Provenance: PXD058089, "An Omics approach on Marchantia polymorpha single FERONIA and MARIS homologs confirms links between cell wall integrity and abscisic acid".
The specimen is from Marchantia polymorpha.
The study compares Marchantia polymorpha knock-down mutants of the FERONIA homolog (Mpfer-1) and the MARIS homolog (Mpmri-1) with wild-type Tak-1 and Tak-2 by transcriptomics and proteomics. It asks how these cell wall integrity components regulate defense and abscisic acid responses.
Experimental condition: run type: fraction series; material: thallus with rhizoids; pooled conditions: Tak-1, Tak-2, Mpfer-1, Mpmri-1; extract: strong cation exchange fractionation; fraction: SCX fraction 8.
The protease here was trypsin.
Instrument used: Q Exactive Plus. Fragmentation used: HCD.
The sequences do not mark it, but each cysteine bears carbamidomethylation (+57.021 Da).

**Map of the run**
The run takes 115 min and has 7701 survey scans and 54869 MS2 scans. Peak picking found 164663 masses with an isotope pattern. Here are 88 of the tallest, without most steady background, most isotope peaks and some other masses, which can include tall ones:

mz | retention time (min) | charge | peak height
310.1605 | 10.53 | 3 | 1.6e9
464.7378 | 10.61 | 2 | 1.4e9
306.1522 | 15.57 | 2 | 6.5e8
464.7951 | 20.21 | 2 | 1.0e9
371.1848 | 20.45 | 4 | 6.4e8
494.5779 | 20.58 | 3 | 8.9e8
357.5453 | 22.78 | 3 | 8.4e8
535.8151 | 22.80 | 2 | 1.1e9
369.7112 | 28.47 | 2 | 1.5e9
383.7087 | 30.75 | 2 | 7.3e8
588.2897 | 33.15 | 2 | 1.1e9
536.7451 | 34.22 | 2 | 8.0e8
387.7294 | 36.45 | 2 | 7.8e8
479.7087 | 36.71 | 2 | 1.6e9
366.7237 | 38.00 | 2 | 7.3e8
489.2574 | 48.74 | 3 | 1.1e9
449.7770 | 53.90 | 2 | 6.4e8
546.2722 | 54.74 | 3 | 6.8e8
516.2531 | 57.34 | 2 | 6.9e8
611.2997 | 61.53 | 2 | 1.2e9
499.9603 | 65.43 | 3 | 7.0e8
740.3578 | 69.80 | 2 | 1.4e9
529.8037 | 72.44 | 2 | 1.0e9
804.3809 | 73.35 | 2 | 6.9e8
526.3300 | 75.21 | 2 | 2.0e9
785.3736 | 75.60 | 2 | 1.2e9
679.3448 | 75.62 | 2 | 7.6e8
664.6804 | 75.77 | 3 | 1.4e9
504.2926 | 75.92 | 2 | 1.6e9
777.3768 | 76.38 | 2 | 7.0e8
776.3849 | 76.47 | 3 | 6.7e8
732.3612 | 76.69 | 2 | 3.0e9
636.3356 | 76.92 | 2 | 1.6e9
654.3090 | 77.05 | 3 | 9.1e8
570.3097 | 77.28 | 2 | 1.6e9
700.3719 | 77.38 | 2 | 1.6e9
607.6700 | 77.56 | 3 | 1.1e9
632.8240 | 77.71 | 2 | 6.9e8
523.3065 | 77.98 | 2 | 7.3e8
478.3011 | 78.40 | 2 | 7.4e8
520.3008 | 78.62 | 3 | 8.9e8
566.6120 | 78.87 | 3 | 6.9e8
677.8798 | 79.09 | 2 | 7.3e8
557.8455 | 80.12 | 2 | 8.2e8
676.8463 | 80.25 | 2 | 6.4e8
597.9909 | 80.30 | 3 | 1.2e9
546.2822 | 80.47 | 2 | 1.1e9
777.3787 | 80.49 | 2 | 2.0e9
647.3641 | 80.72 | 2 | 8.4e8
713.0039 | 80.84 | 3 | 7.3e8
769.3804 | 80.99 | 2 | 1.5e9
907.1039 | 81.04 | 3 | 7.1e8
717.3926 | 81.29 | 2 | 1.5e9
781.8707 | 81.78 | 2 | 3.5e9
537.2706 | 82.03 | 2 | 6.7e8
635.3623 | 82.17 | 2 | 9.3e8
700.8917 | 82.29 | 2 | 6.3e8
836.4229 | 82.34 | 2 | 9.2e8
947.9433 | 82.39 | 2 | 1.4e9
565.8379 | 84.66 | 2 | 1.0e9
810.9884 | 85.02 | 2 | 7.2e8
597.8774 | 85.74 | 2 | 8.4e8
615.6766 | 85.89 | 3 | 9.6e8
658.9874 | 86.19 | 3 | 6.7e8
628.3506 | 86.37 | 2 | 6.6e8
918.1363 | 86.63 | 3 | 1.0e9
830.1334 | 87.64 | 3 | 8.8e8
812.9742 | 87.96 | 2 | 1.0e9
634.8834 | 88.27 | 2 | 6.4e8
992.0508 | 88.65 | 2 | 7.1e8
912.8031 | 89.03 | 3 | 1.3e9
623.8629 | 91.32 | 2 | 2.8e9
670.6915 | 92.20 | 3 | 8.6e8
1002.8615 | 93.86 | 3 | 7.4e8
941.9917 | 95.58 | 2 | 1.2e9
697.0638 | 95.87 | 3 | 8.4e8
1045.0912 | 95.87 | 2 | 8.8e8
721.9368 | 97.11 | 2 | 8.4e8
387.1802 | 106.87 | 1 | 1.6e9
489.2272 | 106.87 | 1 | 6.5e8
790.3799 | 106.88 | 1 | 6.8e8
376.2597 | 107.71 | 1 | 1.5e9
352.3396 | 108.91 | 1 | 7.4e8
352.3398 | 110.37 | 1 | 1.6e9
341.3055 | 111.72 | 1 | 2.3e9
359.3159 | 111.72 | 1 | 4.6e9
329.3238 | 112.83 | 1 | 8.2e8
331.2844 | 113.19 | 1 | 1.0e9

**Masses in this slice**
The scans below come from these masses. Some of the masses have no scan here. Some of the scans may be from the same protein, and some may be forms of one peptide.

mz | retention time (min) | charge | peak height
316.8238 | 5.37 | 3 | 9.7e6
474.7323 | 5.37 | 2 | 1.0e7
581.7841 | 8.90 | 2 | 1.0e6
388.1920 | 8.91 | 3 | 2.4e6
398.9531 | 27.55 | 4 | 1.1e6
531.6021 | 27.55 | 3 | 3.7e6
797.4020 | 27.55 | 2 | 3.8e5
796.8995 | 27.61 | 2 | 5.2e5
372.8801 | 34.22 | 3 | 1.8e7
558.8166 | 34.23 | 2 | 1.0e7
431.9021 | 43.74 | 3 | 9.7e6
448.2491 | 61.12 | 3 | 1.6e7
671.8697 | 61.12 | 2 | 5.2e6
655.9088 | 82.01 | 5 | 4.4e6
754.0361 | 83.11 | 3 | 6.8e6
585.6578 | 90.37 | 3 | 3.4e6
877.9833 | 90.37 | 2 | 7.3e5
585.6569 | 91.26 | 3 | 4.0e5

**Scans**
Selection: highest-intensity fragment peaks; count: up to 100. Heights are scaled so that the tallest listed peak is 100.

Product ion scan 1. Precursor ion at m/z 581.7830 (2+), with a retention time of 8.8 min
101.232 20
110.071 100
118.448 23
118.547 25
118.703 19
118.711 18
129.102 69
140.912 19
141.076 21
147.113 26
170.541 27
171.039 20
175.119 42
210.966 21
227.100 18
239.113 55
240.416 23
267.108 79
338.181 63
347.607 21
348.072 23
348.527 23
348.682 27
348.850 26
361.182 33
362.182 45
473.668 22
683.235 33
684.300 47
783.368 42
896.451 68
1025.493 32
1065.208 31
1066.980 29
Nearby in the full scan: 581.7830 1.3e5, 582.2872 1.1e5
Rank 1: HEIVAHDEGR
ID confidence: high
From: SAP domain-containing protein (AXG93_4363s1020, A0A176W2N2)
Labelled peaks:
imm(H) 110.07
b2 267.11
y8 896.45
a2 239.11
y6 684.30
b3-H2O 362.18
y7 783.37
y1 175.12
y3 361.18
y9 1025.49

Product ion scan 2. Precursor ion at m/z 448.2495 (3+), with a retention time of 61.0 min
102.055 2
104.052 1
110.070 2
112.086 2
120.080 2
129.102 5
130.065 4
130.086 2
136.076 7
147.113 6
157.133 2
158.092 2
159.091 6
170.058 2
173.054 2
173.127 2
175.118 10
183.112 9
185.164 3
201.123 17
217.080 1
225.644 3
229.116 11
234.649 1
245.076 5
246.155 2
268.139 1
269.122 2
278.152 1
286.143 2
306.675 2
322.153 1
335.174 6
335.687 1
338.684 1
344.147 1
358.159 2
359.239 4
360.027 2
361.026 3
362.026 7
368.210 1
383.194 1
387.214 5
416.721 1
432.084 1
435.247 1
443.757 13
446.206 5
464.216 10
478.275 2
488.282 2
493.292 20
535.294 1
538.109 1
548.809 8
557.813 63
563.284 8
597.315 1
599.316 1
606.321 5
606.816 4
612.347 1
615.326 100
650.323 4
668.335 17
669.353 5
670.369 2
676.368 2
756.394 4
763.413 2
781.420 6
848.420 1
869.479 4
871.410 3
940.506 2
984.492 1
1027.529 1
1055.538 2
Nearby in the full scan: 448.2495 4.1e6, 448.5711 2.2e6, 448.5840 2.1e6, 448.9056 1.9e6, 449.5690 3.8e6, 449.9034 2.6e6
Rank 1: LDEVLREELAR
ID confidence: high
From: SAP domain-containing protein (AXG93_4363s1020, A0A176W2N2)
Labelled peaks:
y10(2+) 615.33
y9(2+) 557.81
y8(2+) 493.29
a2 201.12
y7(2+) 443.76
b2 229.12
y1 175.12
y9-H2O(2+) 548.81
y10-H2O(2+) 606.32
int(DE) 245.08
y6(2+) 387.21
y7-NH3 869.48
y6-NH3 756.39
y10-NH3(2+) 606.82
y3 359.24
y1-NH3 158.09
imm(E) 102.06
b3 358.16
imm(R-NH3) 112.09
y2 246.16
y4 488.28
int(DEV) 344.15
y7-NH3(2+) 435.25
int(DE-CO) 217.08
b8 984.49
y5-H2O 599.32
Another precursor seems to contribute: ERPIGDLVEGMK (3+, m/z 448.57): y1 147.11, y2 278.15, y3 335.17, y4 464.22, y5 563.28, b6 668.34, y6 676.37, b7 781.42, y8 848.42

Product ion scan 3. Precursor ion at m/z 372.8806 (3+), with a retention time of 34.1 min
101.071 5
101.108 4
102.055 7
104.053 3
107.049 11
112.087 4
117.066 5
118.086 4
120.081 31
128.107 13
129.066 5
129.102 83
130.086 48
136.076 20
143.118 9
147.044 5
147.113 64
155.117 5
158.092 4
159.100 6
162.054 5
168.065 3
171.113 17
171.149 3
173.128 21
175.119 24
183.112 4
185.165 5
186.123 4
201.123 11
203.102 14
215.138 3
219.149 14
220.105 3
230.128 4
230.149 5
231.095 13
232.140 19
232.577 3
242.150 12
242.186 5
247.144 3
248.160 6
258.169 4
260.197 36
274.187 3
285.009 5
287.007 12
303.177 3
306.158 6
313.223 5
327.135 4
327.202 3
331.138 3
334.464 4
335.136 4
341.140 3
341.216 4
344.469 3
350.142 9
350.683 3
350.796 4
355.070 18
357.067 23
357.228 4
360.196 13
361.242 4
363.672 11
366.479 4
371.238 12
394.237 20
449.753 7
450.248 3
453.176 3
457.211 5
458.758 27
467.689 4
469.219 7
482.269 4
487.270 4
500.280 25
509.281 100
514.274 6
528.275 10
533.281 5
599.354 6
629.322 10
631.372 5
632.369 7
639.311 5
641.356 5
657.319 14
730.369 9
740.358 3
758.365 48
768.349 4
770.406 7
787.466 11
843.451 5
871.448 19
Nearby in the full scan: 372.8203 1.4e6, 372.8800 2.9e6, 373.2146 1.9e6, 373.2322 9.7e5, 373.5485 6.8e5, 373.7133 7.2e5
Rank 1: VTELREELK
ID confidence: high
From: SAP domain-containing protein (AXG93_4363s1020, A0A176W2N2)
Labelled peaks:
y8(2+) 509.28
y1-H2O 129.10
y1 147.11
y1-NH3 130.09
y2 260.20
y7(2+) 458.76
int(TELR) 500.28
a2 173.13
y6(2+) 394.24
y6 787.47
b2 201.12
int(ELRE) 528.28
imm(E) 102.06
y7-H2O(2+) 449.75
b5 599.35
y2-H2O 242.19
b2-H2O 183.11
imm(R-NH3) 112.09
imm(K) 101.11
y7-NH3(2+) 450.25

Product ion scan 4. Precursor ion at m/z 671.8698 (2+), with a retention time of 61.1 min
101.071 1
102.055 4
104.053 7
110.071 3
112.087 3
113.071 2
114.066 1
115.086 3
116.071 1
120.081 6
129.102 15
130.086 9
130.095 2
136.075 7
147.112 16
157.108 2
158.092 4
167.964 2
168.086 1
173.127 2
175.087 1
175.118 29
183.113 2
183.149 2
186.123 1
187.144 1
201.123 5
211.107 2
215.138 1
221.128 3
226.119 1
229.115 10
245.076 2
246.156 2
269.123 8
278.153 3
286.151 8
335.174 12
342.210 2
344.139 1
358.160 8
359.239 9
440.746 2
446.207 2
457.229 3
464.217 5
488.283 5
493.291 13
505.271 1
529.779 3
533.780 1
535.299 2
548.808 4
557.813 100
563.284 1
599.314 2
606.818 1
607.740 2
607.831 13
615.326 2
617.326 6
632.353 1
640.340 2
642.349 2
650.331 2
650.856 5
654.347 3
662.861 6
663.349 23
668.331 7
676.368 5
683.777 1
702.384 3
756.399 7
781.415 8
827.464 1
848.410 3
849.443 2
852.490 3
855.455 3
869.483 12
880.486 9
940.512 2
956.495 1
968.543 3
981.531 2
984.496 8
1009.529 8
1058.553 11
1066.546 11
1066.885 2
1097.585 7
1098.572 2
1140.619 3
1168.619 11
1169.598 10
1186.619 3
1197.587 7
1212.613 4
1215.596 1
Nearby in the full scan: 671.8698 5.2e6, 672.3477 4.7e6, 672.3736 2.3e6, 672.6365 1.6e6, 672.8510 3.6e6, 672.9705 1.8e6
Same neutral mass as scan 2, in a different charge state and at about the same time. The peaks in common include that scan's b8, y1, y2, y3, y4, y8(2+), y9(2+) and y10(2+).
Rank 1: LDEVLREELAR
ID confidence: high
From: SAP domain-containing protein (AXG93_4363s1020, A0A176W2N2)
Labelled peaks:
y9(2+) 557.81
y1 175.12
prec-NH3(2+) 663.35
y8(2+) 493.29
y7-NH3 869.48
b10 1168.62
b2 229.12
y3 359.24
b8 984.50
b3 358.16
b9 1097.59
y6-NH3 756.40
prec-H2O(2+) 662.86
y5 617.33
y4 488.28
a2 201.12
y1-NH3 158.09
y10-NH3 1212.61
y9-H2O(2+) 548.81
imm(E) 102.06
a10 1140.62
y8-NH3 968.54
b7 855.46
b4 457.23
imm(R-NH3) 112.09
y10(2+) 615.33
int(DE) 245.08
y2 246.16
y5-H2O 599.31
b2-H2O 211.11
y3-NH3 342.21
y1-H2O 157.11
y10-NH3(2+) 606.82
a8 956.50
a7 827.46
Another precursor seems to contribute: ERPIGDLVEGMK (2+, m/z 672.35): y1 147.11, y2 278.15, b2 286.15, y3 335.17, y4 464.22, y5 563.28, b6 668.33, y6 676.37, b7 781.42, y8 848.41, b8 880.49, b9 1009.53, y10 1058.55, b10 1066.55, b11 1197.59

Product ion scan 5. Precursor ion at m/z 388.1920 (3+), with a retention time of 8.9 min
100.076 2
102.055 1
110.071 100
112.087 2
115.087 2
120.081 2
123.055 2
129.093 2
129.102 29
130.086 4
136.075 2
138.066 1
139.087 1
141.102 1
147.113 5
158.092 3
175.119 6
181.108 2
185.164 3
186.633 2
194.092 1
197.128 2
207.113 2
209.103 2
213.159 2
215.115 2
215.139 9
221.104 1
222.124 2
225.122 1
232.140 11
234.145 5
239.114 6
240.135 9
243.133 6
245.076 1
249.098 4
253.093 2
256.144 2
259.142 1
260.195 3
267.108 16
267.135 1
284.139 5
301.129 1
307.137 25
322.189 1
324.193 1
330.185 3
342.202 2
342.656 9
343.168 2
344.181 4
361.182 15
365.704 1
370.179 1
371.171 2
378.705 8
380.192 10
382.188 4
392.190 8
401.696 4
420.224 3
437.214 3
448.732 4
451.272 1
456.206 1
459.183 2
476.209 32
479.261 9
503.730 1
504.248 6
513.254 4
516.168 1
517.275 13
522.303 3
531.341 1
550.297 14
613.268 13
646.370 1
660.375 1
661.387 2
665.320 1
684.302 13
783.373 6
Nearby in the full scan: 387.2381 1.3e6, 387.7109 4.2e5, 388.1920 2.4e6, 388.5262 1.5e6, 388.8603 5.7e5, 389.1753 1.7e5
The same neutral mass as scan 1, at another charge and at about the same time. The peaks in common include scan 1's b2, y1, y3, y6 and y7.
Rank 1: HEIVAHDEGR
ID confidence: high
From: SAP domain-containing protein (AXG93_4363s1020, A0A176W2N2)
Labelled peaks:
imm(H) 110.07
y4 476.21
y5(2+) 307.14
b2 267.11
y3 361.18
b5 550.30
y6 684.30
y5 613.27
y2 232.14
b3 380.19
b4(2+) 240.14
y6(2+) 342.66
int(EI-CO) 215.14
b4 479.26
y7(2+) 392.19
int(EI) 243.13
y1 175.12
y7 783.37
a2 239.11
y9-H2O(2+) 504.25
y9(2+) 513.25
b7(2+) 401.70
b2-H2O 249.10
y8(2+) 448.73
prec-H2O(3+) 382.19
b6(2+) 344.18
y1-NH3 158.09
int(IV-CO) 185.16
a5 522.30
y3-H2O 343.17
imm(R-NH3) 112.09
int(HD) 253.09
int(AH-CO) 181.11
int(IV) 213.16
y2-NH3 215.12
int(AH) 209.10
int(EIV) 342.20
y4-NH3 459.18
int(EIV-H2O) 324.19
imm(E) 102.06
int(EI-H2O) 225.12
int(DE) 245.08

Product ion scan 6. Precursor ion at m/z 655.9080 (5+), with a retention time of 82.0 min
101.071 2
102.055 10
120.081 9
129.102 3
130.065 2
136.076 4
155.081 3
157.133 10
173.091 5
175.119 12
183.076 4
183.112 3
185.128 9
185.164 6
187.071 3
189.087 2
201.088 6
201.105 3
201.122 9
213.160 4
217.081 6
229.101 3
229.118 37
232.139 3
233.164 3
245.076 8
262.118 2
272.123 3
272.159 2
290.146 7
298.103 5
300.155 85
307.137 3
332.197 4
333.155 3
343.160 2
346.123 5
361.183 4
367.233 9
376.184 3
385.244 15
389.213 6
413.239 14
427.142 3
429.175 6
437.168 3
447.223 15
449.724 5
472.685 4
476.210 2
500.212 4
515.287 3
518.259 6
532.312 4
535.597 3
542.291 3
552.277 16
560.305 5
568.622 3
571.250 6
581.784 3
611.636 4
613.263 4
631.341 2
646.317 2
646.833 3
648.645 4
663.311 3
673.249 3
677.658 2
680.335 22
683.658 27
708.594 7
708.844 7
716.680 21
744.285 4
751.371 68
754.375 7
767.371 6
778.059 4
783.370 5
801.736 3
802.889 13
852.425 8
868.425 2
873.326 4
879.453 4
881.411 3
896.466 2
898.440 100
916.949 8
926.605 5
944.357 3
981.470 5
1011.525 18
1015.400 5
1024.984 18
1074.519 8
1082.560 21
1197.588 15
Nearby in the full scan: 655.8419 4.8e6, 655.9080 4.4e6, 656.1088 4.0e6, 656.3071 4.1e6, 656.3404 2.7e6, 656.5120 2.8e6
Relative to scan 5, the neutral mass is about 2112.95 Da heavier. Recurring here: scan 5's y1, y2, y3, y4, y5, y5(2+) and y7.
Rank 1: EADEPMAEAAIVSEEVANEKHEIVAHDEGR
ID confidence: high
From: SAP domain-containing protein (AXG93_4363s1020, A0A176W2N2)
Labelled peaks:
int(EVA) 300.16
y18(3+) 683.66
y19(3+) 716.68
y18(2+) 1024.98
int(EIVA) 413.24
y14(2+) 802.89
y1 175.12
a1 102.06
y16(2+) 916.95
y19(2+) 1074.52
y15(2+) 852.43
y20(3+) 754.38
y13(2+) 767.37
b2 201.09
int(PMAEAA) 571.25
b10 1015.40
b3-H2O 298.10
y7 783.37
y17(2+) 981.47
a2 173.09
int(SEE) 346.12
y5 613.26
y21(3+) 778.06
y16(3+) 611.64
y3 361.18
b8 873.33
b7 744.29
b2-H2O 183.08
y22(3+) 801.74
y15(3+) 568.62
y10(2+) 581.78
y14(3+) 535.60
int(AEA) 272.12
y2 232.14
b9 944.36
y5(2+) 307.14
b4-H2O 427.14
b6 673.25
int(AEAA) 343.16
y24(3+) 868.43
y4 476.21
y8 896.47

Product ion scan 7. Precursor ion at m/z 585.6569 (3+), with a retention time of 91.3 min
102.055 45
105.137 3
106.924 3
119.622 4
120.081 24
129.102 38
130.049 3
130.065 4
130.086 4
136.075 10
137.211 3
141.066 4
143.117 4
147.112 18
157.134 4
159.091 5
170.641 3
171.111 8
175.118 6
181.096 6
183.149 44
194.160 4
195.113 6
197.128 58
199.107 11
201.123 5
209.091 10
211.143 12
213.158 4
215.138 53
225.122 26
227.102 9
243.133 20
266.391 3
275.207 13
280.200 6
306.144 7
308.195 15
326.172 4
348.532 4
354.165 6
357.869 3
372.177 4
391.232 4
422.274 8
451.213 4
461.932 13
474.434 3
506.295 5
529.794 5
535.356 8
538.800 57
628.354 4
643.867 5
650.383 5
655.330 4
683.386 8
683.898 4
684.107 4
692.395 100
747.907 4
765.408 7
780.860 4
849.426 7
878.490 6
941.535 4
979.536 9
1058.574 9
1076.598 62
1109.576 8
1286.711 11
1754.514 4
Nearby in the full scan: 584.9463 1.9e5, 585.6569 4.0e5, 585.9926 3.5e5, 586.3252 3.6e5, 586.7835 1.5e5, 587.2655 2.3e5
Rank 1: ELEPPIPTLDDLFKK
ID confidence: high
From: SAP domain-containing protein (AXG93_4363s1020, A0A176W2N2)
Labelled peaks:
y12(2+) 692.40
y9 1076.60
y9(2+) 538.80
a2 215.14
a1 102.06
int(PI-CO) 183.15
y1-H2O 129.10
b2-H2O 225.12
imm(F) 120.08
b2 243.13
y1 147.11
int(PPI) 308.20
y2 275.21
y12(3+) 461.93
int(PI) 211.14
int(PT) 199.11
y11 1286.71
int(EP-H2O) 209.09
int(EP) 227.10
y9-H2O 1058.57
y8 979.54
int(PT-CO) 171.11
y4 535.36
y12-H2O(2+) 683.39
y3 422.27
y6 765.41
b3-H2O 354.17
y7 878.49
int(PP) 195.11
int(PT-H2O) 181.10
y11(2+) 643.87
y5 650.38
y9-H2O(2+) 529.79
int(PPIPT) 506.30
y1-NH3 130.09
y13-H2O(2+) 747.91
b3 372.18
int(PTLDDL) 655.33
b4-H2O 451.21

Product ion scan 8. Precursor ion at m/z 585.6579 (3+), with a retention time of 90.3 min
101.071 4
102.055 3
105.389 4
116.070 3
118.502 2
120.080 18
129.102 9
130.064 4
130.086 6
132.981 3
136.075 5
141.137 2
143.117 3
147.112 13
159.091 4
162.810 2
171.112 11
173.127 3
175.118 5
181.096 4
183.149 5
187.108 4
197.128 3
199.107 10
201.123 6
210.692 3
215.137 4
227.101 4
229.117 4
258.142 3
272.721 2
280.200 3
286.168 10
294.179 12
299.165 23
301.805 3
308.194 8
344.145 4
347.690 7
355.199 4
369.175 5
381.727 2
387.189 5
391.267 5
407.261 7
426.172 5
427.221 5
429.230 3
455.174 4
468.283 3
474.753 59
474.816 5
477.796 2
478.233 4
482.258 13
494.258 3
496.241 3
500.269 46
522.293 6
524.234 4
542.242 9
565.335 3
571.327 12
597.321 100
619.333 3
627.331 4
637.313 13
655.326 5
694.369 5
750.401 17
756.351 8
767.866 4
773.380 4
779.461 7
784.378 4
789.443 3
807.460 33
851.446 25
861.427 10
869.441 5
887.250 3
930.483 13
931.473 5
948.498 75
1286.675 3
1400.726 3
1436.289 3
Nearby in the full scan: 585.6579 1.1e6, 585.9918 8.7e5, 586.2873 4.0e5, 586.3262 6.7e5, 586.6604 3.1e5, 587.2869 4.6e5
Rank 1: KELEPPIPTLDDLFK
ID confidence: high
From: SAP domain-containing protein (AXG93_4363s1020, A0A176W2N2)
Labelled peaks:
b5 597.32
y8 948.50
y8(2+) 474.75
b4 500.27
b7 807.46
y7 851.45
b5(2+) 299.17
imm(F) 120.08
y6 750.40
y8-H2O 930.48
y5 637.31
b4-H2O 482.26
y1 147.11
y2 294.18
int(PT-CO) 171.11
int(PT) 199.11
int(PTLDD) 542.24
y1-H2O 129.10
int(PPI) 308.19
y3 407.26
a7 779.46
b6(2+) 347.69
y1-NH3 130.09
int(LD-CO) 201.12
y4 522.29
b6 694.37
int(PTLDDL) 655.33
y8-NH3 931.47
int(EP) 227.10
int(LDD) 344.15
int(TL) 215.14
int(PT-H2O) 181.10
int(LD) 229.12
imm(E) 102.06
y11-H2O(2+) 619.33
b7-H2O 789.44
b2 258.14
int(TL-H2O) 197.13

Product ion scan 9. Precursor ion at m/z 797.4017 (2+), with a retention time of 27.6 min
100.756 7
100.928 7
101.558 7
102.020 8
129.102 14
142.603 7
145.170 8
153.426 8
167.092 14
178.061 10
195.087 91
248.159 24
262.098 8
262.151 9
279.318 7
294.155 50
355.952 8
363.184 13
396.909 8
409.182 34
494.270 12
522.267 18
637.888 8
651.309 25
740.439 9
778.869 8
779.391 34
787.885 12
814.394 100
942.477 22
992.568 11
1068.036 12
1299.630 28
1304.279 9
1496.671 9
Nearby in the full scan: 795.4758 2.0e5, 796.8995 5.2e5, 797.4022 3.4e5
Rank 1: GHVDLEKPPEQDTK at M+1
ID confidence: high
From: SAP domain-containing protein (AXG93_4363s1020, A0A176W2N2)
Labelled peaks:
y7 814.39
b2 195.09
b3 294.16
b7 779.39
b4 409.18
y11 1299.63
b6 651.31
y2 248.16
y8 942.48
b5 522.27
a2 167.09
y1-H2O 129.10
y3 363.18
a5 494.27
prec-H2O(2+) 787.89

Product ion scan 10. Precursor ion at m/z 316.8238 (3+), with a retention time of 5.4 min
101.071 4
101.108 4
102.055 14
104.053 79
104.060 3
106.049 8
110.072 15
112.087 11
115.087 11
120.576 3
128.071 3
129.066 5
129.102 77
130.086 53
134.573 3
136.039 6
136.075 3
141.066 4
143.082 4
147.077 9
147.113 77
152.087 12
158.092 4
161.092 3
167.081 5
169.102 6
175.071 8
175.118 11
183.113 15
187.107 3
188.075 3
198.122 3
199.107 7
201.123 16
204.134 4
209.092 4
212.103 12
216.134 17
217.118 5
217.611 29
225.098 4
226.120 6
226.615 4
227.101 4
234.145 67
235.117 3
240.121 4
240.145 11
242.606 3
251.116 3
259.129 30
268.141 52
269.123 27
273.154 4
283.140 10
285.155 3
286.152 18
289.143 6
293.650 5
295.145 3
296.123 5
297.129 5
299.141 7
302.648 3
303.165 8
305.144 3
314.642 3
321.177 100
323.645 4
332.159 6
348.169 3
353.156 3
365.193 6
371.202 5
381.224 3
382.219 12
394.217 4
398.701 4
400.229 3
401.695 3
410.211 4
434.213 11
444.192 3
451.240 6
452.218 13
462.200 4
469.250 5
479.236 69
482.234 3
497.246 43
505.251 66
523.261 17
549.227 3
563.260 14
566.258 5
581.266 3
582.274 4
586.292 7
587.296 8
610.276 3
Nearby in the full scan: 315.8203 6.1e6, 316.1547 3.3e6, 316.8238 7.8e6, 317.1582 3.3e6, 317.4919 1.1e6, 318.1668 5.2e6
Rank 1: ERPNMSSK
ID confidence: high
From: SAP domain-containing protein (AXG93_4363s1020, A0A176W2N2)
Labelled peaks:
y3 321.18
imm(M) 104.05
y1-H2O 129.10
y1 147.11
b4-H2O 479.24
y2 234.15
y1-NH3 130.09
b2-H2O 268.14
b4 497.25
y4-H2O(2+) 217.61
b2-NH3 269.12
b2 286.15
y2-H2O 216.13
a1 102.06
y4 452.22
y3-H2O(2+) 152.09
int(PN) 212.10
imm(R-NH3) 112.09
y4-H2O 434.21
int(SS-CO) 147.08
y3-H2O 303.17
int(SS) 175.07
b3-H2O 365.19
y6(2+) 332.16
y2-NH3 217.12
a4 469.25
y5 566.26
y4(2+) 226.62
y7(2+) 410.21
imm(K) 101.11
y6-NH3(2+) 323.65
b4-H2O(2+) 240.12
y3(2+) 161.09
b5-H2O 610.28
b5(2+) 314.64
b2-H2O(2+) 134.57
y5-NH3 549.23
y7-NH3(2+) 401.70

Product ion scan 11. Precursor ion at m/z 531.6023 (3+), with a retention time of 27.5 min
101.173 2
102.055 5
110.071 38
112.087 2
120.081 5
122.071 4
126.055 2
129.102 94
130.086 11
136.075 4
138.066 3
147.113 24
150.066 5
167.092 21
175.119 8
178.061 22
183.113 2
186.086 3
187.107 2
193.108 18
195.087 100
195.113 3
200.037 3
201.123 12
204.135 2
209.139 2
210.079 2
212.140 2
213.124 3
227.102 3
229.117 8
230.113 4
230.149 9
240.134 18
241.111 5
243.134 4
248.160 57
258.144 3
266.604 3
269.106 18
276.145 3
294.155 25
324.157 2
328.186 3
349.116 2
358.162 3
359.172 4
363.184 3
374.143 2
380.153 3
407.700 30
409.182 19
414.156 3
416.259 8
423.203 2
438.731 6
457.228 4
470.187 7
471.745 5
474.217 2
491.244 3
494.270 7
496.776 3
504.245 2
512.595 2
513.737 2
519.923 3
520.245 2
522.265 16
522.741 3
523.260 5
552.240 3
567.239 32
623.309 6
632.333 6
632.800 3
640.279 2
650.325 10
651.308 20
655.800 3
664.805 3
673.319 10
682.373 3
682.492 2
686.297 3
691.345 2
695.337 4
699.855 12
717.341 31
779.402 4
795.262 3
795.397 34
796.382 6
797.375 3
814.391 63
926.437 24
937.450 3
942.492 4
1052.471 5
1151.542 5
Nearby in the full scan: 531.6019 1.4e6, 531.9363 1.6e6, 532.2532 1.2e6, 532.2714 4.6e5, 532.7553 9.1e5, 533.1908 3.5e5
Rank 1: GHVDLEKPPEQDTK
ID confidence: high
From: SAP domain-containing protein (AXG93_4363s1020, A0A176W2N2)
Labelled peaks:
b2 195.09
y1-H2O 129.10
y7 814.39
y2 248.16
imm(H) 110.07
int(PPEQD) 567.24
y6 717.34
y7(2+) 407.70
b3 294.16
y1 147.11
a2 167.09
b6 651.31
b4 409.18
int(EK-H2O) 240.13
b5 522.27
int(DL-CO) 201.12
y12(2+) 699.86
y1-NH3 130.09
b12(2+) 673.32
y11(2+) 650.33
y2-H2O 230.15
int(DL) 229.12
a5 494.27
int(PEQD) 470.19
y7-H2O 796.38
a6 623.31
b8(2+) 438.73
y8(2+) 471.75
imm(E) 102.06
int(VDLE) 457.23
b7 779.40
y8 942.49
int(LE) 243.13
y6(2+) 359.17
int(EK) 258.14
int(PE) 227.10
int(DLE) 358.16
y3 363.18
b12-NH3(2+) 664.81
int(PP) 195.11
b3-H2O 276.15
int(VDL) 328.19
y4 491.24
y12-NH3(2+) 691.35
int(PPE) 324.16
y13(3+) 512.60
y4-NH3 474.22
Another precursor seems to contribute: HMYTDIQR (2+, m/z 532.25): y1 175.12, b2 269.11, y3 416.26, y5 632.33, y6 795.40, y7 926.44

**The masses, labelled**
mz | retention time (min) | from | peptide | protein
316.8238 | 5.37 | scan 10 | ERPNMSSK | SAP domain-containing protein (A0A176W2N2)
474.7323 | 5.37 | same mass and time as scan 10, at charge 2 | ERPNMSSK | SAP domain-containing protein (A0A176W2N2)
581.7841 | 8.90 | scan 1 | HEIVAHDEGR | SAP domain-containing protein (A0A176W2N2)
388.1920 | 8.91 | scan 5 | HEIVAHDEGR | SAP domain-containing protein (A0A176W2N2)
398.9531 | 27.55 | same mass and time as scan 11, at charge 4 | GHVDLEKPPEQDTK | SAP domain-containing protein (A0A176W2N2)
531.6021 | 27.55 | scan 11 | GHVDLEKPPEQDTK | SAP domain-containing protein (A0A176W2N2)
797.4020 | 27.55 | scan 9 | GHVDLEKPPEQDTK at M+1 | SAP domain-containing protein (A0A176W2N2)
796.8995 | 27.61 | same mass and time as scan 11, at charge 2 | GHVDLEKPPEQDTK | SAP domain-containing protein (A0A176W2N2)
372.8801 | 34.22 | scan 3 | VTELREELK | SAP domain-containing protein (A0A176W2N2)
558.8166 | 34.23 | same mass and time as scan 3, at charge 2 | VTELREELK | SAP domain-containing protein (A0A176W2N2)
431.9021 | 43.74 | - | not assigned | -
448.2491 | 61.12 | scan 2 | LDEVLREELAR | SAP domain-containing protein (A0A176W2N2)
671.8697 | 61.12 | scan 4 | LDEVLREELAR | SAP domain-containing protein (A0A176W2N2)
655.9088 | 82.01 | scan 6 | EADEPMAEAAIVSEEVANEKHEIVAHDEGR | SAP domain-containing protein (A0A176W2N2)
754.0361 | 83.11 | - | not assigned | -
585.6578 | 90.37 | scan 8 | KELEPPIPTLDDLFK | SAP domain-containing protein (A0A176W2N2)
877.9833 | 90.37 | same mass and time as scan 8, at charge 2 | KELEPPIPTLDDLFK | SAP domain-containing protein (A0A176W2N2)
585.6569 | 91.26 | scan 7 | ELEPPIPTLDDLFKK | SAP domain-containing protein (A0A176W2N2)

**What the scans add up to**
- Scans 1, 2, 3, 4, 5, 6, 7, 8, 9, 10 and 11: 8 peptides of SAP domain-containing protein (AXG93_4363s1020, A0A176W2N2). These scans cover residues 18-26, 43-53, 224-267 and 690-713 of its 748 residues.